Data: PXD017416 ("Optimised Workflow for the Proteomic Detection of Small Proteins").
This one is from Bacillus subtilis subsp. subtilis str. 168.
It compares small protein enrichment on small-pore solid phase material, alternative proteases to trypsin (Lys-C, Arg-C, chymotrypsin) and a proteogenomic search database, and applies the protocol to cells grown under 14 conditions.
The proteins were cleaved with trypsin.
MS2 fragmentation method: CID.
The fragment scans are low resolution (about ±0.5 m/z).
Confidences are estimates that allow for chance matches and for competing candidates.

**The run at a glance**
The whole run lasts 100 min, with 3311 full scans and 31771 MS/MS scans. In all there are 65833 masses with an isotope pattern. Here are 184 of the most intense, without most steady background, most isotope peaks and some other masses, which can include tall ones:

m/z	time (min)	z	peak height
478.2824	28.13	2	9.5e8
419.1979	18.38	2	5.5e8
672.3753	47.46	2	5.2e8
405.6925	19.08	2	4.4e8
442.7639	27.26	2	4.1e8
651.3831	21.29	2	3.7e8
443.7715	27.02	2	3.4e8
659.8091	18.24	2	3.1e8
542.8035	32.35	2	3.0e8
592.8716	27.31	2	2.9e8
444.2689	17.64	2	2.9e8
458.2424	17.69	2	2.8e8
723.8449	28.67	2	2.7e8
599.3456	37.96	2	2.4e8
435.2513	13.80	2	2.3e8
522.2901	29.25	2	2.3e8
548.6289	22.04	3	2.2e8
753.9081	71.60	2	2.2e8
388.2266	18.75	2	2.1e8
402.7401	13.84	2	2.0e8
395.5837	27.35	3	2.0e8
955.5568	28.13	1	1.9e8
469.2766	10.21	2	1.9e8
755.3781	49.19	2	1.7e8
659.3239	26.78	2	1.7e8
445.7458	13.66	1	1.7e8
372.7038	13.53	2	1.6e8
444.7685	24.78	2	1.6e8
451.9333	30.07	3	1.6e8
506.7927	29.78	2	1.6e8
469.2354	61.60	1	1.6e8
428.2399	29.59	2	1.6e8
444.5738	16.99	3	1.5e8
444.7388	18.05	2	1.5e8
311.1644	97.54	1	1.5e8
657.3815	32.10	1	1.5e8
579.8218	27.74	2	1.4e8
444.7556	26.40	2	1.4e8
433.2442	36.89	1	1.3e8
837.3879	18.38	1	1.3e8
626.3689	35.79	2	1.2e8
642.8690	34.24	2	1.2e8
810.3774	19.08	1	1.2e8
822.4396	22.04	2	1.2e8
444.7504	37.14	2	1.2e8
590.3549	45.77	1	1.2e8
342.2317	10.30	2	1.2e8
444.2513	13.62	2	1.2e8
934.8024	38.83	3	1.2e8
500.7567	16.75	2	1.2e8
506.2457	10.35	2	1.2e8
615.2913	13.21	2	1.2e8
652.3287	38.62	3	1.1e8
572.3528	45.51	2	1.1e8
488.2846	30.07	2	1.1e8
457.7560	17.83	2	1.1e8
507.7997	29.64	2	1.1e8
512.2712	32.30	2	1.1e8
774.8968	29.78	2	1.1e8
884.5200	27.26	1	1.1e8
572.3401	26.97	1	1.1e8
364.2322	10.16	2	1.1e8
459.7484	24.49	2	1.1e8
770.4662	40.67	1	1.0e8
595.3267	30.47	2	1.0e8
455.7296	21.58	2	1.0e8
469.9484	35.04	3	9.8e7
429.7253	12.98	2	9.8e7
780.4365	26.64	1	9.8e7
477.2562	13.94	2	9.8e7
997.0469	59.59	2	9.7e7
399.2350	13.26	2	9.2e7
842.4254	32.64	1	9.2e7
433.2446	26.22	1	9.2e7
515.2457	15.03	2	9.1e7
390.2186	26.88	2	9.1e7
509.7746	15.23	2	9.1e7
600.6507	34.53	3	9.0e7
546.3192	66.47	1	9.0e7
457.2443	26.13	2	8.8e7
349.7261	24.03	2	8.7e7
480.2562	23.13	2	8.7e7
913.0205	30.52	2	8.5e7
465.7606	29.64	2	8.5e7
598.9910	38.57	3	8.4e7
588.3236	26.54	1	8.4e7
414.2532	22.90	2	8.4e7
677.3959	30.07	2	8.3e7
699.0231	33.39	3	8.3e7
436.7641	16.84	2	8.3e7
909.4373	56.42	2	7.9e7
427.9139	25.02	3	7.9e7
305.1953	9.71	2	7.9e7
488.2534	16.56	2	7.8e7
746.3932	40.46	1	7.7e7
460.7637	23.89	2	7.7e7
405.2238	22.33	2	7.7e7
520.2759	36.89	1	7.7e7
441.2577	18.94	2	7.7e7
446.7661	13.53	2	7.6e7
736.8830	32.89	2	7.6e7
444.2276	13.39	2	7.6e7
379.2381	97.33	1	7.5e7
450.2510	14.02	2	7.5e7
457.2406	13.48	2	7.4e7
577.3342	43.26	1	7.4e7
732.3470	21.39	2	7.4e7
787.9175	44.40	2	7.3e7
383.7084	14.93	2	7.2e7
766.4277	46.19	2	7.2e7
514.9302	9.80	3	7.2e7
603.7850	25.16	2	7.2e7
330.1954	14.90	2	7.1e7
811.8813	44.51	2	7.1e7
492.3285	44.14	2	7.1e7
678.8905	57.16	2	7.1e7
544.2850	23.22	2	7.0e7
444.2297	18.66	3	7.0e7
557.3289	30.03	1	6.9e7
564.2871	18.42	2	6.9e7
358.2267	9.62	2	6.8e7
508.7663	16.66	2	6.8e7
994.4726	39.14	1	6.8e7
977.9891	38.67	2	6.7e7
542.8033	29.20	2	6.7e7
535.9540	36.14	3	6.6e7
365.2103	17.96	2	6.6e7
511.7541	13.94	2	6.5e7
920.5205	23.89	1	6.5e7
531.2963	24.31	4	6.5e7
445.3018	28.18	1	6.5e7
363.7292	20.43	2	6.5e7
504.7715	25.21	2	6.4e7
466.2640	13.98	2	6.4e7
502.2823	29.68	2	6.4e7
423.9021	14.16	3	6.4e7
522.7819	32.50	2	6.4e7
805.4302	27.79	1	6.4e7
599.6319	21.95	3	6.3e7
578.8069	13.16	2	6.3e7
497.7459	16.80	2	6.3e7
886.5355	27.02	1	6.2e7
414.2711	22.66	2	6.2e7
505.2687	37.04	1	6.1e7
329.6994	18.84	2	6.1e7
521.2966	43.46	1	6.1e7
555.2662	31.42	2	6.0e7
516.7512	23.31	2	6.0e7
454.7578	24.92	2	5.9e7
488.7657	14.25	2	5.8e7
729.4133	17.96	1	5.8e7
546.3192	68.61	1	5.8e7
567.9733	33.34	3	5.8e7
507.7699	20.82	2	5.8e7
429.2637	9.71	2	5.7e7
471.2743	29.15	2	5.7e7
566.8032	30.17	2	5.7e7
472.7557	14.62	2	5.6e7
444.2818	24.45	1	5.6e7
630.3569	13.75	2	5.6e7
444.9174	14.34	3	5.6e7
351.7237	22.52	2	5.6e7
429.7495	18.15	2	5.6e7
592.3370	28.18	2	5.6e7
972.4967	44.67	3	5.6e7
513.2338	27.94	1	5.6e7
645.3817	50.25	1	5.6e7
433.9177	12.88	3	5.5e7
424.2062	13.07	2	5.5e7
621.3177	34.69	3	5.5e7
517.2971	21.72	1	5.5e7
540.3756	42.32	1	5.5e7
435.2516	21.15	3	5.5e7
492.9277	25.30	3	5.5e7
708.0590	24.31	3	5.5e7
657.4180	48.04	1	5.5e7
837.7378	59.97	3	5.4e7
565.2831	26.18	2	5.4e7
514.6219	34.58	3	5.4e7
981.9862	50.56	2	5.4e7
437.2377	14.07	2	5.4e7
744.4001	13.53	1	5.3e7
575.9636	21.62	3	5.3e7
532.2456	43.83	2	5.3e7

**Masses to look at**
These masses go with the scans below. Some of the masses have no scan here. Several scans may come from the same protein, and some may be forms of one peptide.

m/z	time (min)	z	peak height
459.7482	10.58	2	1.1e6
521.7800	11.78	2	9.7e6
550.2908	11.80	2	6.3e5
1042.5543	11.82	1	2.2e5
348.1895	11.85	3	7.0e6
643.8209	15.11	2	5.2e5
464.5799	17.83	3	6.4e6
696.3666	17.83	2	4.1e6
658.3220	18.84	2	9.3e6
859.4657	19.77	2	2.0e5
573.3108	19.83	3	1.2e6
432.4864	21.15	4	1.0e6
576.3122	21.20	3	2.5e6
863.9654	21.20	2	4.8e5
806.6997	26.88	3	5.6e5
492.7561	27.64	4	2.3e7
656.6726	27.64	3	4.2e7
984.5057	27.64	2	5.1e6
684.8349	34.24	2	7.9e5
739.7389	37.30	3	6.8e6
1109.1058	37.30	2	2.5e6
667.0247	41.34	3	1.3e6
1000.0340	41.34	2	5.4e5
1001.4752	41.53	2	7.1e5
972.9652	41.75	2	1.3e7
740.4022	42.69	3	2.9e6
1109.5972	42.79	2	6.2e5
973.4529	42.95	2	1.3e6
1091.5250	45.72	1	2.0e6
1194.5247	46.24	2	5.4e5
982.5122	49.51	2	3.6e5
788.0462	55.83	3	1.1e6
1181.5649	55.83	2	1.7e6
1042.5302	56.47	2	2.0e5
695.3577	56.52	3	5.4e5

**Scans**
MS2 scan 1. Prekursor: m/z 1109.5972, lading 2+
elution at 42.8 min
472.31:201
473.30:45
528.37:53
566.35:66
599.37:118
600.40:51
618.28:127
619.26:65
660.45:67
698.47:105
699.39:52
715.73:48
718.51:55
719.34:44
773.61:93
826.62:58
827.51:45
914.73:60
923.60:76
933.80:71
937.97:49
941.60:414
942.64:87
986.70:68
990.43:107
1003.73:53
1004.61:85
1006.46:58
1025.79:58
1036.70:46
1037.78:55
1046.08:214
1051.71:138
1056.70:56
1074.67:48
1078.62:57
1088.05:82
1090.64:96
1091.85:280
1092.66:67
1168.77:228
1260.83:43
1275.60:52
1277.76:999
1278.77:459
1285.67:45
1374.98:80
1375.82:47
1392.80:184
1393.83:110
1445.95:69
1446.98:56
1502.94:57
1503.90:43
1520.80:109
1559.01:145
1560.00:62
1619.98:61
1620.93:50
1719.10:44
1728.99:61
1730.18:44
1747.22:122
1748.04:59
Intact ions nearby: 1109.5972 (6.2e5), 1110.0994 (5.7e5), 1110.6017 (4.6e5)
Explained peaks: 1277.76 = y11+, 1278.77 = y11+ M+1, 941.60 = b9+, 472.31 = y4+, 1392.80 = y12+, 1559.01 = b14+, 1747.22 = b16+, 599.37 = b6+, 1393.83 = y12+ M+1, 1520.80 = y13+, 990.43 = y17++ or y9-NH3+, 698.47 = b7+, 773.61 = y7+, 942.64 = b9+ M+1, 923.60 = b9-H2O+, 933.80 = y16++, 1445.95 = b13+, 660.45 = y6+, 1560.00 = b14+ M+1, 1619.98 = y14+, 1728.99 = b16-H2O+, 1748.04 = b16+ M+1, 1025.79 = y18++, 1502.94 = y13-H2O+, 1446.98 = b13+ M+1, 1037.78 = b10-H2O+, 699.39 = b7+ M+1, 600.40 = b6+ M+1, 1620.93 = y14+ M+1, 473.30 = y4+ M+1, 1730.18 = b16-H2O+ M+1, 1260.83 = y11-NH3+
Sequence: APAIFVVQN[+0.9840]NRYAISTPVEK
Chance of being right: 0.98
Protein: Pyruvate dehydrogenase E1 component subunit alpha (pdhA, P21881)

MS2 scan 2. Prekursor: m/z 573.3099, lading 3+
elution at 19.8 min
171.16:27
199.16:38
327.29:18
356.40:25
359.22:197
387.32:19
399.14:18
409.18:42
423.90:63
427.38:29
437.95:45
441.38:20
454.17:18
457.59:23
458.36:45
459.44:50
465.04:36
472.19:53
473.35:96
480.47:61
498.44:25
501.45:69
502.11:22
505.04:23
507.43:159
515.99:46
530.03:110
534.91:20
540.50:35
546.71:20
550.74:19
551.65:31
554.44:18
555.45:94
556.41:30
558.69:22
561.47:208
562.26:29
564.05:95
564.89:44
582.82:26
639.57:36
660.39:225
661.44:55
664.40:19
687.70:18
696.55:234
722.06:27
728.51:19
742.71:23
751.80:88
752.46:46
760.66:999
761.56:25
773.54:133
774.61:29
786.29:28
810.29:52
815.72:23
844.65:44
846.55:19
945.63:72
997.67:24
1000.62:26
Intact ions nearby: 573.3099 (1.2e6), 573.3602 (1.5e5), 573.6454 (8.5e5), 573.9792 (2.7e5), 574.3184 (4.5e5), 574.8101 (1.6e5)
Against scan 1, this peptide measures about 500.27 Da lighter. Recurring here: scan 1's y6+ and y7+. Shifted by that mass: that scan's b9+ to 441.38 (b4+ here), b13+ to 945.63 (b8+ here).
Explained peaks: 760.66 = y13++, 696.55 = y12++, 660.39 = y6+, 507.43 = y13+++, 773.54 = y7+, 530.03 = b9++, 473.35 = b8++, 555.45 = b5+ or y5-H2O+, 751.80 = y13-H2O++ or y13-NH3++, 945.63 = b8+, 661.44 = y6+ M+1, 437.95 = b7++, 844.65 = y8+, 199.16 = b2+, 639.57 = y11++, 774.61 = y7+ M+1, 722.06 = b13++, 171.16 = a2+, 441.38 = b4+, 327.29 = b3+
Sequence: VVQNNRYAISTPVEK
Chance of being right: 0.99
Protein: Pyruvate dehydrogenase E1 component subunit alpha (pdhA, P21881)

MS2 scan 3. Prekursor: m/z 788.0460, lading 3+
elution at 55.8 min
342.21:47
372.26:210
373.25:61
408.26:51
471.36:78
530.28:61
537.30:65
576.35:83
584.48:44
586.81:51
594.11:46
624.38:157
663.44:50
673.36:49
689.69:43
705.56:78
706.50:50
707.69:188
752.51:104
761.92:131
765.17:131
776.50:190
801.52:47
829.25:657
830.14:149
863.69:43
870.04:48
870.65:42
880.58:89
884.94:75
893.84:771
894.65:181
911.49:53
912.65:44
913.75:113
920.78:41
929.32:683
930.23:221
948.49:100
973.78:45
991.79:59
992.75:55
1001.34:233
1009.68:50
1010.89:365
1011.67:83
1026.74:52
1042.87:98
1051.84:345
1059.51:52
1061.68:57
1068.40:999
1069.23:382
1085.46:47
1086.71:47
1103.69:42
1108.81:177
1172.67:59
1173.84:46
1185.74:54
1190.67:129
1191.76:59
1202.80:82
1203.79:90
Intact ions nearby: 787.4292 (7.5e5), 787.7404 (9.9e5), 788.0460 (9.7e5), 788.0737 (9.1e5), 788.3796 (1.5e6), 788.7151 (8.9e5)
Explained peaks: 1051.84 = y18++, 1001.34 = y17++, 707.69 = y11++, 1108.81 = b19++, 624.38 = y5+, 1190.67 = b11+, 913.75 = b16++, 752.51 = y6+, 948.49 = b9+, 880.58 = y7+, 537.30 = y4+, 1191.76 = b11+ M+1, 1061.68 = b10+, 408.26 = y3+, 1009.68 = y8+, 673.36 = b6+, 870.04 = b15++, 801.52 = b8+
Sequence: FITPVDGAFLEYEQQSENFK
Chance of being right: 0.99
Protein: DNA-directed RNA polymerase subunit epsilon (rpoY, O31718)

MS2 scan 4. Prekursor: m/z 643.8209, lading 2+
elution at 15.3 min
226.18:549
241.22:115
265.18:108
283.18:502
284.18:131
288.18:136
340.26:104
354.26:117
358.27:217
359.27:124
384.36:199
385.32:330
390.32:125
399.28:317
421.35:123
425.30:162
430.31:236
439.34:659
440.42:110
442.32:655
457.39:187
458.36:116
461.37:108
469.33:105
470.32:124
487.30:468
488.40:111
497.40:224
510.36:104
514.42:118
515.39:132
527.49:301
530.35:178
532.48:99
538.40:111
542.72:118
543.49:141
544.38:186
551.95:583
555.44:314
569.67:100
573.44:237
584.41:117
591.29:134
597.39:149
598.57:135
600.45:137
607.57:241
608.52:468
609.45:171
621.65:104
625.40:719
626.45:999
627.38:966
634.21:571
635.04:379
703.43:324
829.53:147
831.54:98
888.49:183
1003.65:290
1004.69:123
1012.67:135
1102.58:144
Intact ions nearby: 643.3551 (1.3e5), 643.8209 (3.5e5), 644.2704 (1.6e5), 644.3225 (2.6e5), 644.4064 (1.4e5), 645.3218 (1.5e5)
Explained peaks: 551.95 = y11++, 608.52 = y12++, 703.43 = y7+, 399.28 = b4+, 1003.65 = y10+, 888.49 = y9+, 1102.58 = y11+, 1012.67 = b11+, 515.39 = y5-NH3+, 390.32 = y3+, 1004.69 = y10+ M+1, 514.42 = y5-H2O+, 584.41 = b6+, 461.37 = y4+, 532.48 = y5+, 831.54 = y8+
Sequence: AIVDGQGNAADQK
Chance of being right: 0.99
Protein: Membrane protein NfeD1b (nfeD1, P54465)

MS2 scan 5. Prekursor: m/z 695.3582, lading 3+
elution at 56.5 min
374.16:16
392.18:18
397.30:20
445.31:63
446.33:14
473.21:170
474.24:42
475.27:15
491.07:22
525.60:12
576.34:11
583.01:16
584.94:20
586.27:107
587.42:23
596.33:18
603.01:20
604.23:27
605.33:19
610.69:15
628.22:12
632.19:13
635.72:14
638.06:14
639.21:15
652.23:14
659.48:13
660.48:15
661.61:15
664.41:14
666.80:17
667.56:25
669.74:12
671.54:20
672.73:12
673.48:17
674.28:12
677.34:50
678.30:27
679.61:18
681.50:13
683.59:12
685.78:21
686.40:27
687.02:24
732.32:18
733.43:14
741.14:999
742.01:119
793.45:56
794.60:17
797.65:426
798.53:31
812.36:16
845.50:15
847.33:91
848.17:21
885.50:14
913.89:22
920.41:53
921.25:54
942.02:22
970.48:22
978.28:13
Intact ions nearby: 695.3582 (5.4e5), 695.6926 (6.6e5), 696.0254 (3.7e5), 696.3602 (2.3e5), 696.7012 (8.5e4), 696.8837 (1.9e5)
Explained peaks: 741.14 = y12++, 797.65 = y13++, 473.21 = b4-H2O+, 586.27 = b5-H2O+, 847.33 = y14++, 793.45 = y6+, 921.25 = b8+, 920.41 = y15++, 474.24 = b4-H2O+ M+1, 604.23 = b5+, 587.42 = b5-H2O+ M+1, 491.07 = b4+, 397.30 = y6++, 794.60 = y6+ M+1
Sequence: EDFVLPGYRDVPQLIWH
Chance of being right: 0.99
Protein: Pyruvate dehydrogenase E1 component subunit alpha (pdhA, P21881)

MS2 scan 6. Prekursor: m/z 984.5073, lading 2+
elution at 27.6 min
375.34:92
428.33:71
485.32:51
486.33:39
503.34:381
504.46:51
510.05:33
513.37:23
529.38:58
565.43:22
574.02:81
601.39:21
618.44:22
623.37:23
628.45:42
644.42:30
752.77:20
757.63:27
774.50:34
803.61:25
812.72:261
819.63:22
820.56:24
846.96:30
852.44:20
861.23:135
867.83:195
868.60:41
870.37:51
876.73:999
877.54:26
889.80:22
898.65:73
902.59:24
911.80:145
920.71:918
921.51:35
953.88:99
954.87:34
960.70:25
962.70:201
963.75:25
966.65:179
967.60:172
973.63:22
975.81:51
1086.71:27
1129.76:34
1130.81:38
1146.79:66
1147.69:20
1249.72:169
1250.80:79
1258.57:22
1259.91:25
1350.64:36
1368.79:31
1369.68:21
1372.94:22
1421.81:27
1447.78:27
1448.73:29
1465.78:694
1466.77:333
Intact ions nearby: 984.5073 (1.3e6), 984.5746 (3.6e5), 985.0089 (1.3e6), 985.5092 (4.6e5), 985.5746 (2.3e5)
Explained peaks: 876.73 = y15++, 1465.78 = b13+, 503.34 = y4+, 1466.77 = b13+ M+1, 867.83 = y15-H2O++, 911.80 = b16++, 861.23 = b15++ or b8-H2O+, 574.02 = y10++, 1146.79 = y10+, 485.32 = y4-H2O+, 504.46 = y4+ M+1, 1350.64 = b12+, 1129.76 = y10-NH3+, 774.50 = y6+, 1448.73 = b13-NH3+, 757.63 = y6-NH3+, 1447.78 = b13-H2O+, 973.63 = y8-NH3+, 618.44 = y5+, 601.39 = y5-NH3+, 1147.69 = y10+ M+1
Sequence: TDSLYIEGVSERDVRTK
Chance of being right: 0.90
Protein: DNA-directed RNA polymerase subunit epsilon (rpoY, O31718)

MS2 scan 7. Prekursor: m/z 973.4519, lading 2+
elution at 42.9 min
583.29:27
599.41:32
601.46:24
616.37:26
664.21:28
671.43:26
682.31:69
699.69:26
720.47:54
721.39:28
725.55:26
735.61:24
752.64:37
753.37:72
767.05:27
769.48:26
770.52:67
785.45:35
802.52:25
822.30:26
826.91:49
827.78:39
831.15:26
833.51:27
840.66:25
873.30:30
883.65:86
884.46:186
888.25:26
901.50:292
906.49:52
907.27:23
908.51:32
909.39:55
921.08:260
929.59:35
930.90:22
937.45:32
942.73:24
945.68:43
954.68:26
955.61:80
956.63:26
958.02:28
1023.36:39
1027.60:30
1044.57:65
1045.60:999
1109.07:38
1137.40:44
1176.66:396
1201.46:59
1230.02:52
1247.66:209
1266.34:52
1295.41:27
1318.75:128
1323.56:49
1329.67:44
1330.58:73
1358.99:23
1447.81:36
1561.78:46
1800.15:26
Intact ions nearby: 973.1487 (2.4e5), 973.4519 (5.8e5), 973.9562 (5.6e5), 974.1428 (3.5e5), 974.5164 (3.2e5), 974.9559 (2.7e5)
Explained peaks: 1045.60 = y9+, 1176.66 = y10+, 901.50 = b9+, 1247.66 = y11+, 884.46 = b9-NH3+, 1318.75 = y12+, 883.65 = b9-H2O+, 753.37 = b8-NH3+, 682.31 = b7-NH3+, 770.52 = b8+, 720.47 = y6+, 1561.78 = y14+, 1447.81 = y13+, 1027.60 = y9-H2O+, 721.39 = y6+ M+1, 833.51 = y7+, 671.43 = a7+, 831.15 = y15++, 601.46 = y5-H2O+
Sequence: GEVVNEAAMPDLTDDQ[+0.9840]LK
Chance of being right: 0.95
Protein: Pyruvate dehydrogenase E1 component subunit alpha (pdhA, P21881)

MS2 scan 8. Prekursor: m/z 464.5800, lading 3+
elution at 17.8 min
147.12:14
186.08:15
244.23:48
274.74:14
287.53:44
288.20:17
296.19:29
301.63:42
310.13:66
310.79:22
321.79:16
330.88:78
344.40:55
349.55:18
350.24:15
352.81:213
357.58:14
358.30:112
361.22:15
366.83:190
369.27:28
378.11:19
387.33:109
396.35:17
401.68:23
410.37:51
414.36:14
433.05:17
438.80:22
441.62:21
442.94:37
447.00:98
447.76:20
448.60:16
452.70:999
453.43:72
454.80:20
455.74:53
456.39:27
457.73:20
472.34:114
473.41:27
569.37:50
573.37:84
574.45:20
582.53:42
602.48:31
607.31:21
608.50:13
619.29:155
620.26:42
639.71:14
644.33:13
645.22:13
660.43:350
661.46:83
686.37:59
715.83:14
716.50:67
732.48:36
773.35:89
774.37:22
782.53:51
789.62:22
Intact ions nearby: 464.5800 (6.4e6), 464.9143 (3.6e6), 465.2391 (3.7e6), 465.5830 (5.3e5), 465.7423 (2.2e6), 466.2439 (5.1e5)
Compared with scan 2, the neutral mass is about 326.19 Da lighter. Shared peaks include that scan's y6+ and y7+. Shifted by that mass, divided by the ion's charge: scan 2's b8+ to 619.29 (b5+ here), b9++ to 366.83 (b6++ here).
Explained peaks: 660.43 = y6+, 366.83 = b6++, 619.29 = b5+, 472.34 = y4+, 387.33 = y7++, 773.35 = y7+, 573.37 = y5+, 661.46 = y6+ M+1, 330.88 = y6++, 410.37 = b7++, 620.26 = b5+ M+1, 582.53 = y10++, 732.48 = b6+, 473.41 = y4+ M+1, 774.37 = y7+ M+1, 574.45 = y5+ M+1
Sequence: NNRYAISTPVEK
Chance of being right: 0.99
Protein: Pyruvate dehydrogenase E1 component subunit alpha (pdhA, P21881)

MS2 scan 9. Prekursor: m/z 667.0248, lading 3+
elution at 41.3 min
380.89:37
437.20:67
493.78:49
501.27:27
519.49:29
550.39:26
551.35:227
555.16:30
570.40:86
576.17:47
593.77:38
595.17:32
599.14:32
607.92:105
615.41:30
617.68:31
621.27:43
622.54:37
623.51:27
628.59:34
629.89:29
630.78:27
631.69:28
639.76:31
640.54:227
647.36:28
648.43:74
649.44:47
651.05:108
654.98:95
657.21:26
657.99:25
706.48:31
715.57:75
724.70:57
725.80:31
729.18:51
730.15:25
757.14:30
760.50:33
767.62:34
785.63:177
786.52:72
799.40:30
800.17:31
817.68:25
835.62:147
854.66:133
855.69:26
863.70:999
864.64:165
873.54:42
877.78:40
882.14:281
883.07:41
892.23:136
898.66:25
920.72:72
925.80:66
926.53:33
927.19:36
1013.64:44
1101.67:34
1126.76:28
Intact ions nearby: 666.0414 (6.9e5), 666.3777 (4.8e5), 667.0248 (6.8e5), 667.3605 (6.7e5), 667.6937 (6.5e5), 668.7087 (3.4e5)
Explained peaks: 551.35 = b10++, 785.63 = y8+, 607.92 = b11++, 570.40 = y6+, 786.52 = y8+ M+1, 1013.64 = y10+, 873.54 = b8+, 1101.67 = b10+, 760.50 = b7+, 647.36 = b6+, 1126.76 = y11+
Sequence: DAHADHIILDINTPGGLVK
Chance of being right: 0.99
Protein: Membrane protein NfeD1b (nfeD1, P54465)

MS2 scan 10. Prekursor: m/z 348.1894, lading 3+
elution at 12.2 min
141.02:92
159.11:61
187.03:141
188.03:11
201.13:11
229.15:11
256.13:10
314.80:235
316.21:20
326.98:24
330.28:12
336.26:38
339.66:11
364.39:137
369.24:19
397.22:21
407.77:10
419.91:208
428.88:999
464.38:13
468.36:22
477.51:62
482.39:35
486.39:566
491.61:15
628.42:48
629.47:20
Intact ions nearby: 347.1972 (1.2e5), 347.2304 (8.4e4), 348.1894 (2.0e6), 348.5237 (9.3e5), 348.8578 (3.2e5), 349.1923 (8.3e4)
Explained peaks: 428.88 = y7++, 486.39 = y8++, 314.80 = y5++, 419.91 = y7-H2O++, 187.03 = b2+, 364.39 = y6++, 477.51 = y8-H2O++, 159.11 = a2+, 628.42 = y5+, 397.22 = b4-H2O+, 629.47 = y5+ M+1
Sequence: ADEVPVREK
Chance of being right: 0.99
Protein: DNA-directed RNA polymerase subunit epsilon (rpoY, O31718)

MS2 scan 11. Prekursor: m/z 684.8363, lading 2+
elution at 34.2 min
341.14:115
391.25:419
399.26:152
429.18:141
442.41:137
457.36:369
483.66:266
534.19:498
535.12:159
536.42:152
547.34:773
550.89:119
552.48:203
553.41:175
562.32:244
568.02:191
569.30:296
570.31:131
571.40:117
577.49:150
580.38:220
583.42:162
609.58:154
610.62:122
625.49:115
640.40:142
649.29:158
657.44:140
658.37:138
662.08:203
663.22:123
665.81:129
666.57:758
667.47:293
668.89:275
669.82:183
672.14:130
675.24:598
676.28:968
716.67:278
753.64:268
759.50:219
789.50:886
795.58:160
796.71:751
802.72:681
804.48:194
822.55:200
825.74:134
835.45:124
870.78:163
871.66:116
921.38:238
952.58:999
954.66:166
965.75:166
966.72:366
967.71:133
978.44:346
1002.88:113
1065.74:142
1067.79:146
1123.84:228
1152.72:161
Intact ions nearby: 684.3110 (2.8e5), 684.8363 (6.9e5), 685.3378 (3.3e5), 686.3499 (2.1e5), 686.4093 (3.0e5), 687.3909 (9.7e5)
Explained peaks: 952.58 = y8+, 789.50 = y7+, 547.34 = y5+, 391.25 = y3+, 978.44 = b9+, 562.32 = b5-H2O+, 580.38 = b5+, 822.55 = b7+, 804.48 = b7-H2O+, 1152.72 = y10+, 399.26 = b4-H2O+, 1065.74 = y9+ or b10+
Sequence: TDSLYIEGVSER
Chance of being right: 0.99
Protein: DNA-directed RNA polymerase subunit epsilon (rpoY, O31718)

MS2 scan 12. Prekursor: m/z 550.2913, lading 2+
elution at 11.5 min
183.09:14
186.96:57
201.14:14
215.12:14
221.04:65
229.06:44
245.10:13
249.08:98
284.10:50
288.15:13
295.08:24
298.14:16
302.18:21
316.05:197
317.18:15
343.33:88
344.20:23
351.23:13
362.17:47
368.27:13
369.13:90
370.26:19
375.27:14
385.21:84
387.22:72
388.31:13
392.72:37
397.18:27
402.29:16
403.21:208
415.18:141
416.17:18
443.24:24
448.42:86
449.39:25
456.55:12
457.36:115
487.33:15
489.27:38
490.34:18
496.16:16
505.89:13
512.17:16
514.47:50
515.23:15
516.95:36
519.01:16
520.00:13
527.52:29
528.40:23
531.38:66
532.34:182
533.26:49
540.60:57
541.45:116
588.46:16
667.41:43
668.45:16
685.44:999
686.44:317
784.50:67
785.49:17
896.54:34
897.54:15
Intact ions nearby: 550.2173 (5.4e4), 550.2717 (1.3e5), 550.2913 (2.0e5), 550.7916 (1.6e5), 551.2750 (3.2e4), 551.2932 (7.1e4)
Compared with scan 10, this peptide measures about 57.02 Da heavier. Recurring here: scan 10's b2+. Moved by the same mass, divided by the ion's charge: that scan's y5+ to 685.44, y5++ to 343.33, y6++ to 392.72, y7++ to 457.36.
Explained peaks: 685.44 = y5+, 686.44 = y5+ M+1, 316.05 = b3+, 415.18 = b4+, 541.45 = precursor-H2O++, 457.36 = y7++, 343.33 = y5++, 448.42 = y7-H2O++, 387.22 = a4+, 784.50 = y6+, 186.96 = b2+, 667.41 = y5-H2O+, 489.27 = y3+, 392.72 = y6++, 896.54 = y7-NH3+, 397.18 = b4-H2O+, 416.17 = b4+ M+1, 785.49 = y6+ M+1, 897.54 = y7-NH3+ M+1
Sequence: ADEVPVRE[+57.0215]K
Chance of being right: 0.65
Not ruled out: ADEVPVREK[+57.0215] (0.05)
Protein: DNA-directed RNA polymerase subunit epsilon (rpoY, O31718), if the peptide is right

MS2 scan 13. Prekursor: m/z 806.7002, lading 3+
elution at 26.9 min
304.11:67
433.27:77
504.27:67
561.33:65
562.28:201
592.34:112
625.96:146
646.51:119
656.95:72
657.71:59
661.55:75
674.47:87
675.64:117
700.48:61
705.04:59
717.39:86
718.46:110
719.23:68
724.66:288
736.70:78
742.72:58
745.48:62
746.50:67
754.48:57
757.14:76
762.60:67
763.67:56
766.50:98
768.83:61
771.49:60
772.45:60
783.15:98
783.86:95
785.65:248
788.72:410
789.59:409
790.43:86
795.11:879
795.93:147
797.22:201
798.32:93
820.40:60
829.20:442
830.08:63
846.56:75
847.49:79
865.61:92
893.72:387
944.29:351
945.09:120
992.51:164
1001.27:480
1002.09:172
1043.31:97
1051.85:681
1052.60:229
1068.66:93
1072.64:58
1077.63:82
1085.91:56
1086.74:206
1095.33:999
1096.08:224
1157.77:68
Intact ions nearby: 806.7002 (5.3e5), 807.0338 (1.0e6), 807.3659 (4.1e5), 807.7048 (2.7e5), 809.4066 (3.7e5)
Explained peaks: 1095.33 = y20++, 1051.85 = y19++, 1001.27 = y18++, 829.20 = y15++, 893.72 = y16++, 944.29 = y17++, 785.65 = y14++, 625.96 = y11++, 675.64 = y12++, 757.14 = y13++, 820.40 = y7+
Sequence: NDSTNTESGYVSNQTRTDLMGK
Chance of being right: 0.99
Protein: Membrane protein NfeD1b (nfeD1, P54465)

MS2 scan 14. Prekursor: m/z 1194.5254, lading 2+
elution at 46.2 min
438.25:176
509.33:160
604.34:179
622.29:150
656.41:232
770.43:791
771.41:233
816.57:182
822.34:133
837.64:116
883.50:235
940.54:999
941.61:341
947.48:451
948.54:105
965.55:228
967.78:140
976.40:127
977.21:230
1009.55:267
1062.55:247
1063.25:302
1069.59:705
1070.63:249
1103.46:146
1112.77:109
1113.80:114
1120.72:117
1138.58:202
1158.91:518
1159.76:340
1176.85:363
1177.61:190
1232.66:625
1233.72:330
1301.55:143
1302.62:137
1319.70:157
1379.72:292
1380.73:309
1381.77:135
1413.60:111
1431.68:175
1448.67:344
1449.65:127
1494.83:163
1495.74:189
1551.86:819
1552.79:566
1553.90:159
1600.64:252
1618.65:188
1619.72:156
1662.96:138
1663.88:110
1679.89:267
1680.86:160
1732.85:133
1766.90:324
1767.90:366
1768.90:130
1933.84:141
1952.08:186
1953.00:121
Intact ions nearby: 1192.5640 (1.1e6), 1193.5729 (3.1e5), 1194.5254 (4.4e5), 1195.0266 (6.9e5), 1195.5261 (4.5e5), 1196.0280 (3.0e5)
Explained peaks: 940.54 = y9+, 1551.86 = y14+, 770.43 = y7+, 1069.59 = y10+, 1232.66 = y11+, 1552.79 = y14+ M+1, 1767.90 = y16+ M+1, 1448.67 = b14+, 941.61 = y9+ M+1, 1233.72 = y11+ M+1, 1766.90 = y16+, 1380.73 = y12+ M+1, 1379.72 = y12+, 1009.55 = b11+, 1679.89 = y15+, 1600.64 = b16-H2O+, 1070.63 = y10+ M+1, 1062.55 = y21++, 883.50 = y8+, 771.41 = y7+ M+1, 656.41 = y6+, 1138.58 = b12-H2O+, 1495.74 = y13+ M+1, 1618.65 = b16+, 1952.08 = y19+, 604.34 = b7-H2O+, 438.25 = y4+, 1431.68 = b14-NH3+, 1494.83 = y13+, 509.33 = y5+, 1680.86 = y15+ M+1, 1319.70 = b13+, 1619.72 = b16+ M+1, 622.29 = b7+, 1301.55 = b13-H2O+, 1933.84 = b19-NH3+, 1302.62 = b13-H2O+ M+1, 1732.85 = b17+, 1449.65 = b14+ M+1, 1953.00 = y19+ M+1
Sequence: YTGDGGASQGDFYEGINFAGAYK
Chance of being right: 0.99
Protein: Pyruvate dehydrogenase E1 component subunit alpha (pdhA, P21881)

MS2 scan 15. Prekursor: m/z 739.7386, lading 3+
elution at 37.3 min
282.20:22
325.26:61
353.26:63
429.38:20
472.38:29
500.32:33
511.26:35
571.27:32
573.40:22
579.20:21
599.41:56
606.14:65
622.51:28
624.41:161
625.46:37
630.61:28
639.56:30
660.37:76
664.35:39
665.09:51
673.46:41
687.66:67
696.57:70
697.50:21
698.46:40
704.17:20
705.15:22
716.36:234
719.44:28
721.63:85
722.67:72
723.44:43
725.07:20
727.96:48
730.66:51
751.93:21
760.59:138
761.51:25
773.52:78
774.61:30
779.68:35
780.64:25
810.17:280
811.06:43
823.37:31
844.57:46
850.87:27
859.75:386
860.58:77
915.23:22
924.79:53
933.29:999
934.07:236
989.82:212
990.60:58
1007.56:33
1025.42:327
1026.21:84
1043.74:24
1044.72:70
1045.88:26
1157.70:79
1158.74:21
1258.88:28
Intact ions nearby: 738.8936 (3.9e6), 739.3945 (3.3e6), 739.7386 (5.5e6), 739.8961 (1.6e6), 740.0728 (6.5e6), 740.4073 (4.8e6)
Against scan 1, this peptide measures about 0.99 Da lighter. Recurring here: that scan's b6+, b7+, y6+, y7+ and y18++.
Explained peaks: 933.29 = y16++, 859.75 = y15++, 1025.42 = y18++, 810.17 = y14++, 716.36 = y19+++, 989.82 = y17++, 760.59 = y13++, 773.52 = y7+, 660.37 = y6+, 696.57 = y12++, 353.26 = b4+, 599.41 = b6+, 844.57 = y8+, 698.46 = b7+, 779.68 = b14++, 500.32 = b5+, 1007.56 = y9+, 639.56 = y11++, 774.61 = y7+ M+1
Sequence: APAIFVVQNNRYAISTPVEK
Chance of being right: 0.99
Protein: Pyruvate dehydrogenase E1 component subunit alpha (pdhA, P21881)

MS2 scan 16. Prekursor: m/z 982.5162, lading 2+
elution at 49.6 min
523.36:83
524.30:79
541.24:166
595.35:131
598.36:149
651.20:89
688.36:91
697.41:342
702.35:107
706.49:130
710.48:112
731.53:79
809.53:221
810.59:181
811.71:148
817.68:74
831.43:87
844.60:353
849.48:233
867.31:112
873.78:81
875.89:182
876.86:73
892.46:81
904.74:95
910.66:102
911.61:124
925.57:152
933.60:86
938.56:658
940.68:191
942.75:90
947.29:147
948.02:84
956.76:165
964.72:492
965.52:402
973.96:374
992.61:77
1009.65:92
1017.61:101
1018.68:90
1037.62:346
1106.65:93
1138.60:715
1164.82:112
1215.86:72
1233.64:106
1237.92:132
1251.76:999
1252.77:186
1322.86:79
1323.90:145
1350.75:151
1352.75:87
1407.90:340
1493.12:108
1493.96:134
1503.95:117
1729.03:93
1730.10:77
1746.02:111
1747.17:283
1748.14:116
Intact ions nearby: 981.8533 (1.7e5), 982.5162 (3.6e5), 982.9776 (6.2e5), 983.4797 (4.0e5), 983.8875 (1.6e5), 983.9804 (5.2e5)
Explained peaks: 1251.76 = y11+, 973.96 = precursor-H2O++, 1252.77 = y11+ M+1, 925.57 = y17++, 1503.95 = b14+, 1164.82 = y10+, 1493.12 = y14+, 1233.64 = y11-H2O+, 1017.61 = y9+, 904.74 = y8+, 1729.03 = b16-H2O+, 1322.86 = y12+, 1730.10 = b16-H2O+ M+1, 817.68 = y7+
Sequence: NVEQ[+0.9840]GLASFLSRSLQDAK
Chance of being right: 0.40
Not ruled out: NVEQGLASFLSRSLQDAK at M+1 (0.40); N[+0.9840]VEQGLASFLSRSLQDAK (0.10)
Protein: Membrane protein NfeD1b (nfeD1, P54465)

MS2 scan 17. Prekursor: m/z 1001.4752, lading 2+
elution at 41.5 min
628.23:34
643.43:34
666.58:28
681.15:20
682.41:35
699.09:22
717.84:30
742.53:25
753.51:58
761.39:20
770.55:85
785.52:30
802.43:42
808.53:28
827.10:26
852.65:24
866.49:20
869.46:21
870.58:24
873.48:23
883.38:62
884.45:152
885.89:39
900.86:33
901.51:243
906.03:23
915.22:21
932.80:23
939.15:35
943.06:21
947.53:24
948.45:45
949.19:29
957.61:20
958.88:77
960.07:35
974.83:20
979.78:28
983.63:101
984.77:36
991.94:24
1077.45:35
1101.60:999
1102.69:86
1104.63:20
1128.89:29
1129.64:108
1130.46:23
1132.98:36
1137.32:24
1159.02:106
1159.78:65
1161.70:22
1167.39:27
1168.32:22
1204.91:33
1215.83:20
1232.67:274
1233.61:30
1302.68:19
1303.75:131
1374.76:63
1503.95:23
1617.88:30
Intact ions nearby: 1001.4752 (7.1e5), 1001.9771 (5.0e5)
Explained peaks: 1101.60 = y9+, 1232.67 = y10+, 901.51 = b9+, 884.45 = b9-NH3+, 1303.75 = y11+, 1102.69 = y9+ M+1, 770.55 = b8+, 1374.76 = y12+, 753.51 = b8-NH3+, 682.41 = b7-NH3+, 1233.61 = y10+ M+1, 1617.88 = y14+, 742.53 = a8+, 873.48 = a9+
Sequence: GEVVNEAAMPD[+57.0215]LTDDQLK
Chance of being right: 0.15
Not ruled out: GEVVNEAAMPDLTDD[+57.0215]QLK (0.10); GEVVNEAAMPDLTD[+57.0215]DQLK (0.10)
Protein: Pyruvate dehydrogenase E1 component subunit alpha (pdhA, P21881), if the peptide is right

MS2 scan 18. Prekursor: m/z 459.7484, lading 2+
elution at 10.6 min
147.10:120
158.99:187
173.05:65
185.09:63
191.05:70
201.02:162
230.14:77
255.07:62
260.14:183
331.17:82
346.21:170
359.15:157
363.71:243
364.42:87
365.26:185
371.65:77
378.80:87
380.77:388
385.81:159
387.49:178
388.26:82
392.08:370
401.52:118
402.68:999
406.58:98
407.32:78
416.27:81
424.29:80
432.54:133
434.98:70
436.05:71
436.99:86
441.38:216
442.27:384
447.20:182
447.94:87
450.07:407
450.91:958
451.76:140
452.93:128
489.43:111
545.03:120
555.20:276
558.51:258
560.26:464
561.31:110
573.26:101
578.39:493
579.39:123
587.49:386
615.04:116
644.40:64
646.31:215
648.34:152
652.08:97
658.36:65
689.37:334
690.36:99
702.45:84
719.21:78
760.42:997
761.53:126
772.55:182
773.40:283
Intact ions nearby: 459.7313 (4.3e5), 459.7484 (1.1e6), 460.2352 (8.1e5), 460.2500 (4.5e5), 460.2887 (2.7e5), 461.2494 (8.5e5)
Explained peaks: 760.42 = y7+, 450.91 = precursor-H2O++, 560.26 = y5+, 380.77 = y7++, 442.27 = y4-NH3+ or b5-H2O+, 689.37 = y6+, 555.20 = b6-H2O+, 158.99 = b2+, 346.21 = y3+, 359.15 = b4+, 761.53 = y7+ M+1, 147.10 = y1+, 561.31 = y5+ M+1, 573.26 = b6+, 690.36 = y6+ M+1, 331.17 = a4+, 416.27 = y8++, 407.32 = y8-H2O++, 230.14 = b3+, 644.40 = b7+
Sequence: SAAETIAQK
Chance of being right: 0.99
Protein: Pyruvate dehydrogenase E1 component subunit alpha (pdhA, P21881)

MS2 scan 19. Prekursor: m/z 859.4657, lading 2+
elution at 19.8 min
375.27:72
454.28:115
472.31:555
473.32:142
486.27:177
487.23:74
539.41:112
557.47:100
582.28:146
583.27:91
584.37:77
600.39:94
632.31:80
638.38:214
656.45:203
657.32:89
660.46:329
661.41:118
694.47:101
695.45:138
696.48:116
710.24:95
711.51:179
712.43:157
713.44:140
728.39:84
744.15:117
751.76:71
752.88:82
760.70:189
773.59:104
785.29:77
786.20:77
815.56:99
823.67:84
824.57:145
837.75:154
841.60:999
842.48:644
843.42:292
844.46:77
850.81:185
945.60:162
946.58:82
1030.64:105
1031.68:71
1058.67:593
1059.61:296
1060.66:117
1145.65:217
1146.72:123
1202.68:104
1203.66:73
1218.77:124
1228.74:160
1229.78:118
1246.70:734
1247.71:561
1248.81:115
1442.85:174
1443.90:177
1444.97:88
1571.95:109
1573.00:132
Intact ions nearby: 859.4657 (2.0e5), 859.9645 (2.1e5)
The same neutral mass as scan 2, at another charge and at about the same time. The peaks in common include scan 2's b8+, y6+, y7+ and y13++.
Explained peaks: 1246.70 = b11+, 1058.67 = b9+, 1247.71 = b11+ M+1, 472.31 = y4+, 660.46 = y6+, 1059.61 = b9+ M+1, 1145.65 = b10+, 760.70 = y13++, 850.81 = precursor-H2O++, 711.51 = b6+, 1443.90 = b13+ M+1, 1442.85 = b13+, 945.60 = b8+, 1228.74 = b11-H2O+, 473.32 = y4+ M+1, 1573.00 = b14+ M+1, 1218.77 = a11+, 1229.78 = b11-H2O+ M+1, 661.41 = y6+ M+1, 1571.95 = b14+, 1030.64 = a9+, 773.59 = y7+, 694.47 = b6-NH3+, 946.58 = b8+ M+1, 375.27 = y3+, 751.76 = y13-H2O++
Sequence: VVQNNRYAISTPVEK
Chance of being right: 0.99
Protein: Pyruvate dehydrogenase E1 component subunit alpha (pdhA, P21881)

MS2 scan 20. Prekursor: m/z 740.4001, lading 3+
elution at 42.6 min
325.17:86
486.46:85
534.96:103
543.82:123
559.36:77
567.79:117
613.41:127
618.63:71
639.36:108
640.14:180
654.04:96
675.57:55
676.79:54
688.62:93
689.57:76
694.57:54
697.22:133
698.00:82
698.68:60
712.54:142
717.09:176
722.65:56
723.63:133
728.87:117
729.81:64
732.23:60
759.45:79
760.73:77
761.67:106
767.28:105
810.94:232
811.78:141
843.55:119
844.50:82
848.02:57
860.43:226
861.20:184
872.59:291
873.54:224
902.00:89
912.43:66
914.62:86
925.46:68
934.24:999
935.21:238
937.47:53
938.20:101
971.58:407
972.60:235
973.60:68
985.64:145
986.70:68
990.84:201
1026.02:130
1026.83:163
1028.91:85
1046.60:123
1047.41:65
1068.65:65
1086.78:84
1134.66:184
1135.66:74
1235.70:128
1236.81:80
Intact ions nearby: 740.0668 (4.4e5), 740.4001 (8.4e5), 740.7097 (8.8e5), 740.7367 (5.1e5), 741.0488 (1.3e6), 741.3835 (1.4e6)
Explained peaks: 934.24 = y16++, 810.94 = y14++, 860.43 = y15++, 990.84 = y17++, 697.22 = y12++, 1026.02 = y18++, 639.36 = y11++, 761.67 = y13++, 688.62 = b12++
Sequence: APAIFVVQ[+0.9840]N[+0.9840]NRYAISTPVEK
Chance of being right: 0.50
Not ruled out: APAIFVVQN[+0.9840]N[+0.9840]RYAISTPVEK (0.25); APAIFVVQ[+0.9840]NN[+0.9840]RYAISTPVEK (0.10)
Protein: Pyruvate dehydrogenase E1 component subunit alpha (pdhA, P21881)

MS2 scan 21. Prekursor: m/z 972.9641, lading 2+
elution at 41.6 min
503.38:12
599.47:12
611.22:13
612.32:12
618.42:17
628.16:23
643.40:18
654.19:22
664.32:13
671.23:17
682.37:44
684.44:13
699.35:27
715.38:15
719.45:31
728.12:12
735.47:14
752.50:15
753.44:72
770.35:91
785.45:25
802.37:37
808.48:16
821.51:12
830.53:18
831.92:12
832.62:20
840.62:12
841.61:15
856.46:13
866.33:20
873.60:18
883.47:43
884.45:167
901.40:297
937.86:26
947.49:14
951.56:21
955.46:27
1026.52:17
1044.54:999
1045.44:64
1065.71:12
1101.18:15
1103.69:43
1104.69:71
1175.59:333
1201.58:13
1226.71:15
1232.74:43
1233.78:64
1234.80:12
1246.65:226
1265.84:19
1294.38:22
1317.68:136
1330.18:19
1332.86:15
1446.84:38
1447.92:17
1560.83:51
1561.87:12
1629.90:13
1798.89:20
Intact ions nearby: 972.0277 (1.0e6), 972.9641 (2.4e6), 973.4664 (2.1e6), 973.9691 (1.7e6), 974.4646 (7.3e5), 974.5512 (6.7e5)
Explained peaks: 1044.54 = y9+, 1175.59 = y10+, 901.40 = b9+, 1246.65 = y11+, 884.45 = b9-NH3+, 1317.68 = y12+, 770.35 = b8+, 753.44 = b8-NH3+, 1045.44 = y9+ M+1, 1560.83 = y14+, 682.37 = b7-NH3+, 883.47 = b9-H2O+, 1446.84 = y13+, 719.45 = y6+, 699.35 = b7+, 1798.89 = b17+, 1447.92 = y13+ M+1, 947.49 = y8+, 1561.87 = y14+ M+1
Sequence: GEVVNEAAMPDLTDDQLK
Chance of being right: 0.99
Protein: Pyruvate dehydrogenase E1 component subunit alpha (pdhA, P21881)

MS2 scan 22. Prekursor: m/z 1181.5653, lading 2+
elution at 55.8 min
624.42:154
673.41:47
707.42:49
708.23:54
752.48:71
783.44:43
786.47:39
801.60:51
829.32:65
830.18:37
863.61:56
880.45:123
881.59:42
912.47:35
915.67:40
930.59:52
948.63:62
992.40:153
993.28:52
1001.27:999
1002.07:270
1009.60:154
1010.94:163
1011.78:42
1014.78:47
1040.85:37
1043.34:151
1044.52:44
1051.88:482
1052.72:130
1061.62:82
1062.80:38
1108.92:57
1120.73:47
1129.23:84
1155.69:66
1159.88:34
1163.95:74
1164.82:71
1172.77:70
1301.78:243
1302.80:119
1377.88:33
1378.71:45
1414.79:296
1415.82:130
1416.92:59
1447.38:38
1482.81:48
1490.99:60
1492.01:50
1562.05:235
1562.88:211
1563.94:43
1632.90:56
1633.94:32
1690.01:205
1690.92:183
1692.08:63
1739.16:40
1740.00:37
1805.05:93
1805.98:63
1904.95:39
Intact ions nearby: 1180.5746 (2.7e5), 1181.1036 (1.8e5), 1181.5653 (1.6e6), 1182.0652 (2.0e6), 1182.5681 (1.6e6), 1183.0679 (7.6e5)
Same neutral mass as scan 3, in a different charge state and at about the same time. Recurring here: that scan's b9+, b10+, y5+, y6+, y7+, y8+, y17++ and y18++.
Explained peaks: 1001.27 = y17++, 1051.88 = y18++, 1414.79 = y11+, 1301.78 = y10+, 1562.05 = y12+, 1562.88 = y12+ M+1, 1690.01 = y14+, 1690.92 = y14+ M+1, 624.42 = y5+, 1009.60 = y8+, 992.40 = y17-H2O++ or y8-NH3+, 1415.82 = y11+ M+1, 880.45 = y7+, 1302.80 = y10+ M+1, 1805.05 = y15+, 1061.62 = b10+, 752.48 = y6+, 1155.69 = y9-NH3+, 1805.98 = y15+ M+1, 948.63 = b9+, 1632.90 = y13+, 863.61 = y7-NH3+, 930.59 = b9-H2O+, 801.60 = b8+, 1482.81 = b13+, 673.41 = b6+, 783.44 = b8-H2O+, 881.59 = y7+ M+1, 1062.80 = b10+ M+1, 1633.94 = y13+ M+1
Sequence: FITPVDGAFLEYEQQSENFK
Chance of being right: 0.99
Protein: DNA-directed RNA polymerase subunit epsilon (rpoY, O31718)

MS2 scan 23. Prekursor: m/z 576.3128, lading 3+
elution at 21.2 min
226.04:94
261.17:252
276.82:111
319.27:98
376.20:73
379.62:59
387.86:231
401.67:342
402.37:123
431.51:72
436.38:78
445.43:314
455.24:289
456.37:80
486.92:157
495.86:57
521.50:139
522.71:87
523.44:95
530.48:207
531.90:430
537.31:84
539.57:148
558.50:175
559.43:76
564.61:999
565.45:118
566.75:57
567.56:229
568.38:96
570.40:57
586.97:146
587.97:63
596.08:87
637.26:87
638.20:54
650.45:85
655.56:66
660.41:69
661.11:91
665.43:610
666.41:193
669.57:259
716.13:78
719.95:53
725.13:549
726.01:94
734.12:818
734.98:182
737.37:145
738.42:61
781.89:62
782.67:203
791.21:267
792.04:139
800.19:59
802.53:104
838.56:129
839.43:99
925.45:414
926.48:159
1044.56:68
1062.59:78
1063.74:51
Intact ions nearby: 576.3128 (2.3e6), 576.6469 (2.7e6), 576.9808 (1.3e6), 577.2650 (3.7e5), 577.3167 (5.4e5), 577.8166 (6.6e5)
Explained peaks: 734.12 = b13++, 665.43 = b6+, 725.13 = b13-H2O++, 531.90 = y9++, 925.45 = y8+, 401.67 = b7++, 445.43 = b8++, 455.24 = b4+, 791.21 = b14++, 669.57 = b12++, 261.17 = y2+, 530.48 = b10-H2O++, 666.41 = b6+ M+1, 926.48 = y8+ M+1, 486.92 = b9-H2O++, 539.57 = b10++, 586.97 = b11-H2O++, 737.37 = y6+, 838.56 = y7+, 276.82 = b5++, 802.53 = b7+, 596.08 = b11++, 650.45 = y5+, 537.31 = y4+, 456.37 = b4+ M+1, 436.38 = b8-H2O++, 1062.59 = y9+, 660.41 = b12-H2O++, 1044.56 = y9-H2O+, 781.89 = b14-H2O++, 738.42 = y6+ M+1, 495.86 = b9++, 570.40 = precursor-H2O+++, 1063.74 = y9+ M+1
Sequence: ARVQPLHSTSLFENK
Chance of being right: 0.99
Protein: Ferredoxin--NADP reductase 2 (yumC, O05268)

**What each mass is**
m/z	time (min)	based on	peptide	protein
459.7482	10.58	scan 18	SAAETIAQK	pdhA
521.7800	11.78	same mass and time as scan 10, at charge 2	ADEVPVREK	rpoY
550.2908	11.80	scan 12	ADEVPVRE[+57.0215]K (uncertain)	rpoY, if the peptide is right
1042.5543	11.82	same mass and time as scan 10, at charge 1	ADEVPVREK	rpoY
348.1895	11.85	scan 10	ADEVPVREK	rpoY
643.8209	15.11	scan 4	AIVDGQGNAADQK	nfeD1
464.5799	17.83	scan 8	NNRYAISTPVEK	pdhA
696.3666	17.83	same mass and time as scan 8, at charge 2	NNRYAISTPVEK	pdhA
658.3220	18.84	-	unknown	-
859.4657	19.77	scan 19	VVQNNRYAISTPVEK	pdhA
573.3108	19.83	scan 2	VVQNNRYAISTPVEK	pdhA
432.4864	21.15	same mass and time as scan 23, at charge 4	ARVQPLHSTSLFENK	yumC
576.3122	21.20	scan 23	ARVQPLHSTSLFENK	yumC
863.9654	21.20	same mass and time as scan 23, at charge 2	ARVQPLHSTSLFENK	yumC
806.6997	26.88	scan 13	NDSTNTESGYVSNQTRTDLMGK	nfeD1
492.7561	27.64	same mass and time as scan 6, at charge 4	TDSLYIEGVSERDVRTK	rpoY
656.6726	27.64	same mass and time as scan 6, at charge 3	TDSLYIEGVSERDVRTK	rpoY
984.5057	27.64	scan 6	TDSLYIEGVSERDVRTK	rpoY
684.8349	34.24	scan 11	TDSLYIEGVSER	rpoY
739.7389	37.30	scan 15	APAIFVVQNNRYAISTPVEK	pdhA
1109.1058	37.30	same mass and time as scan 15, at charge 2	APAIFVVQNNRYAISTPVEK	pdhA
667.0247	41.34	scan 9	DAHADHIILDINTPGGLVK	nfeD1
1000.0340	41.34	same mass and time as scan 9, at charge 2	DAHADHIILDINTPGGLVK	nfeD1
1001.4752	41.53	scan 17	GEVVNEAAMPD[+57.0215]LTDDQLK (only a guess)	pdhA, if the peptide is right
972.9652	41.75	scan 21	GEVVNEAAMPDLTDDQLK	pdhA
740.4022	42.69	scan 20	APAIFVVQ[+0.9840]N[+0.9840]NRYAISTPVEK (site uncertain)	pdhA
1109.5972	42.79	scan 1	APAIFVVQN[+0.9840]NRYAISTPVEK	pdhA
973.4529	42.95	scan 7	GEVVNEAAMPDLTDDQ[+0.9840]LK	pdhA
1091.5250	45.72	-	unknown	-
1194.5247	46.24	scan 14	YTGDGGASQGDFYEGINFAGAYK	pdhA
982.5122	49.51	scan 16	NVEQ[+0.9840]GLASFLSRSLQDAK (uncertain)	nfeD1
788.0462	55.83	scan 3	FITPVDGAFLEYEQQSENFK	rpoY
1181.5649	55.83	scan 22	FITPVDGAFLEYEQQSENFK	rpoY
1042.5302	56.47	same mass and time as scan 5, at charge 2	EDFVLPGYRDVPQLIWH	pdhA
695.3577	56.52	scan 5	EDFVLPGYRDVPQLIWH	pdhA

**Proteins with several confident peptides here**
- Scans 1, 2, 5, 7, 8, 14, 15, 18, 19, 20 and 21: 7 peptides of Pyruvate dehydrogenase E1 component subunit alpha (pdhA, P21881). These scans cover residues 33-50, 98-114, 173-215 and 217-225 of its 371 residues. Scan 17 may belong here too.
- Scans 3, 6, 10, 11 and 22: 4 peptides of DNA-directed RNA polymerase subunit epsilon (rpoY, O31718). These scans cover residues 11-36 and 46-65 of its 69 residues. Scan 12 may belong here too.
- Scans 4, 9, 13 and 16: 4 peptides of Membrane protein NfeD1b (nfeD1, P54465). These scans cover residues 41-77, 127-139 and 365-386 of its 437 residues.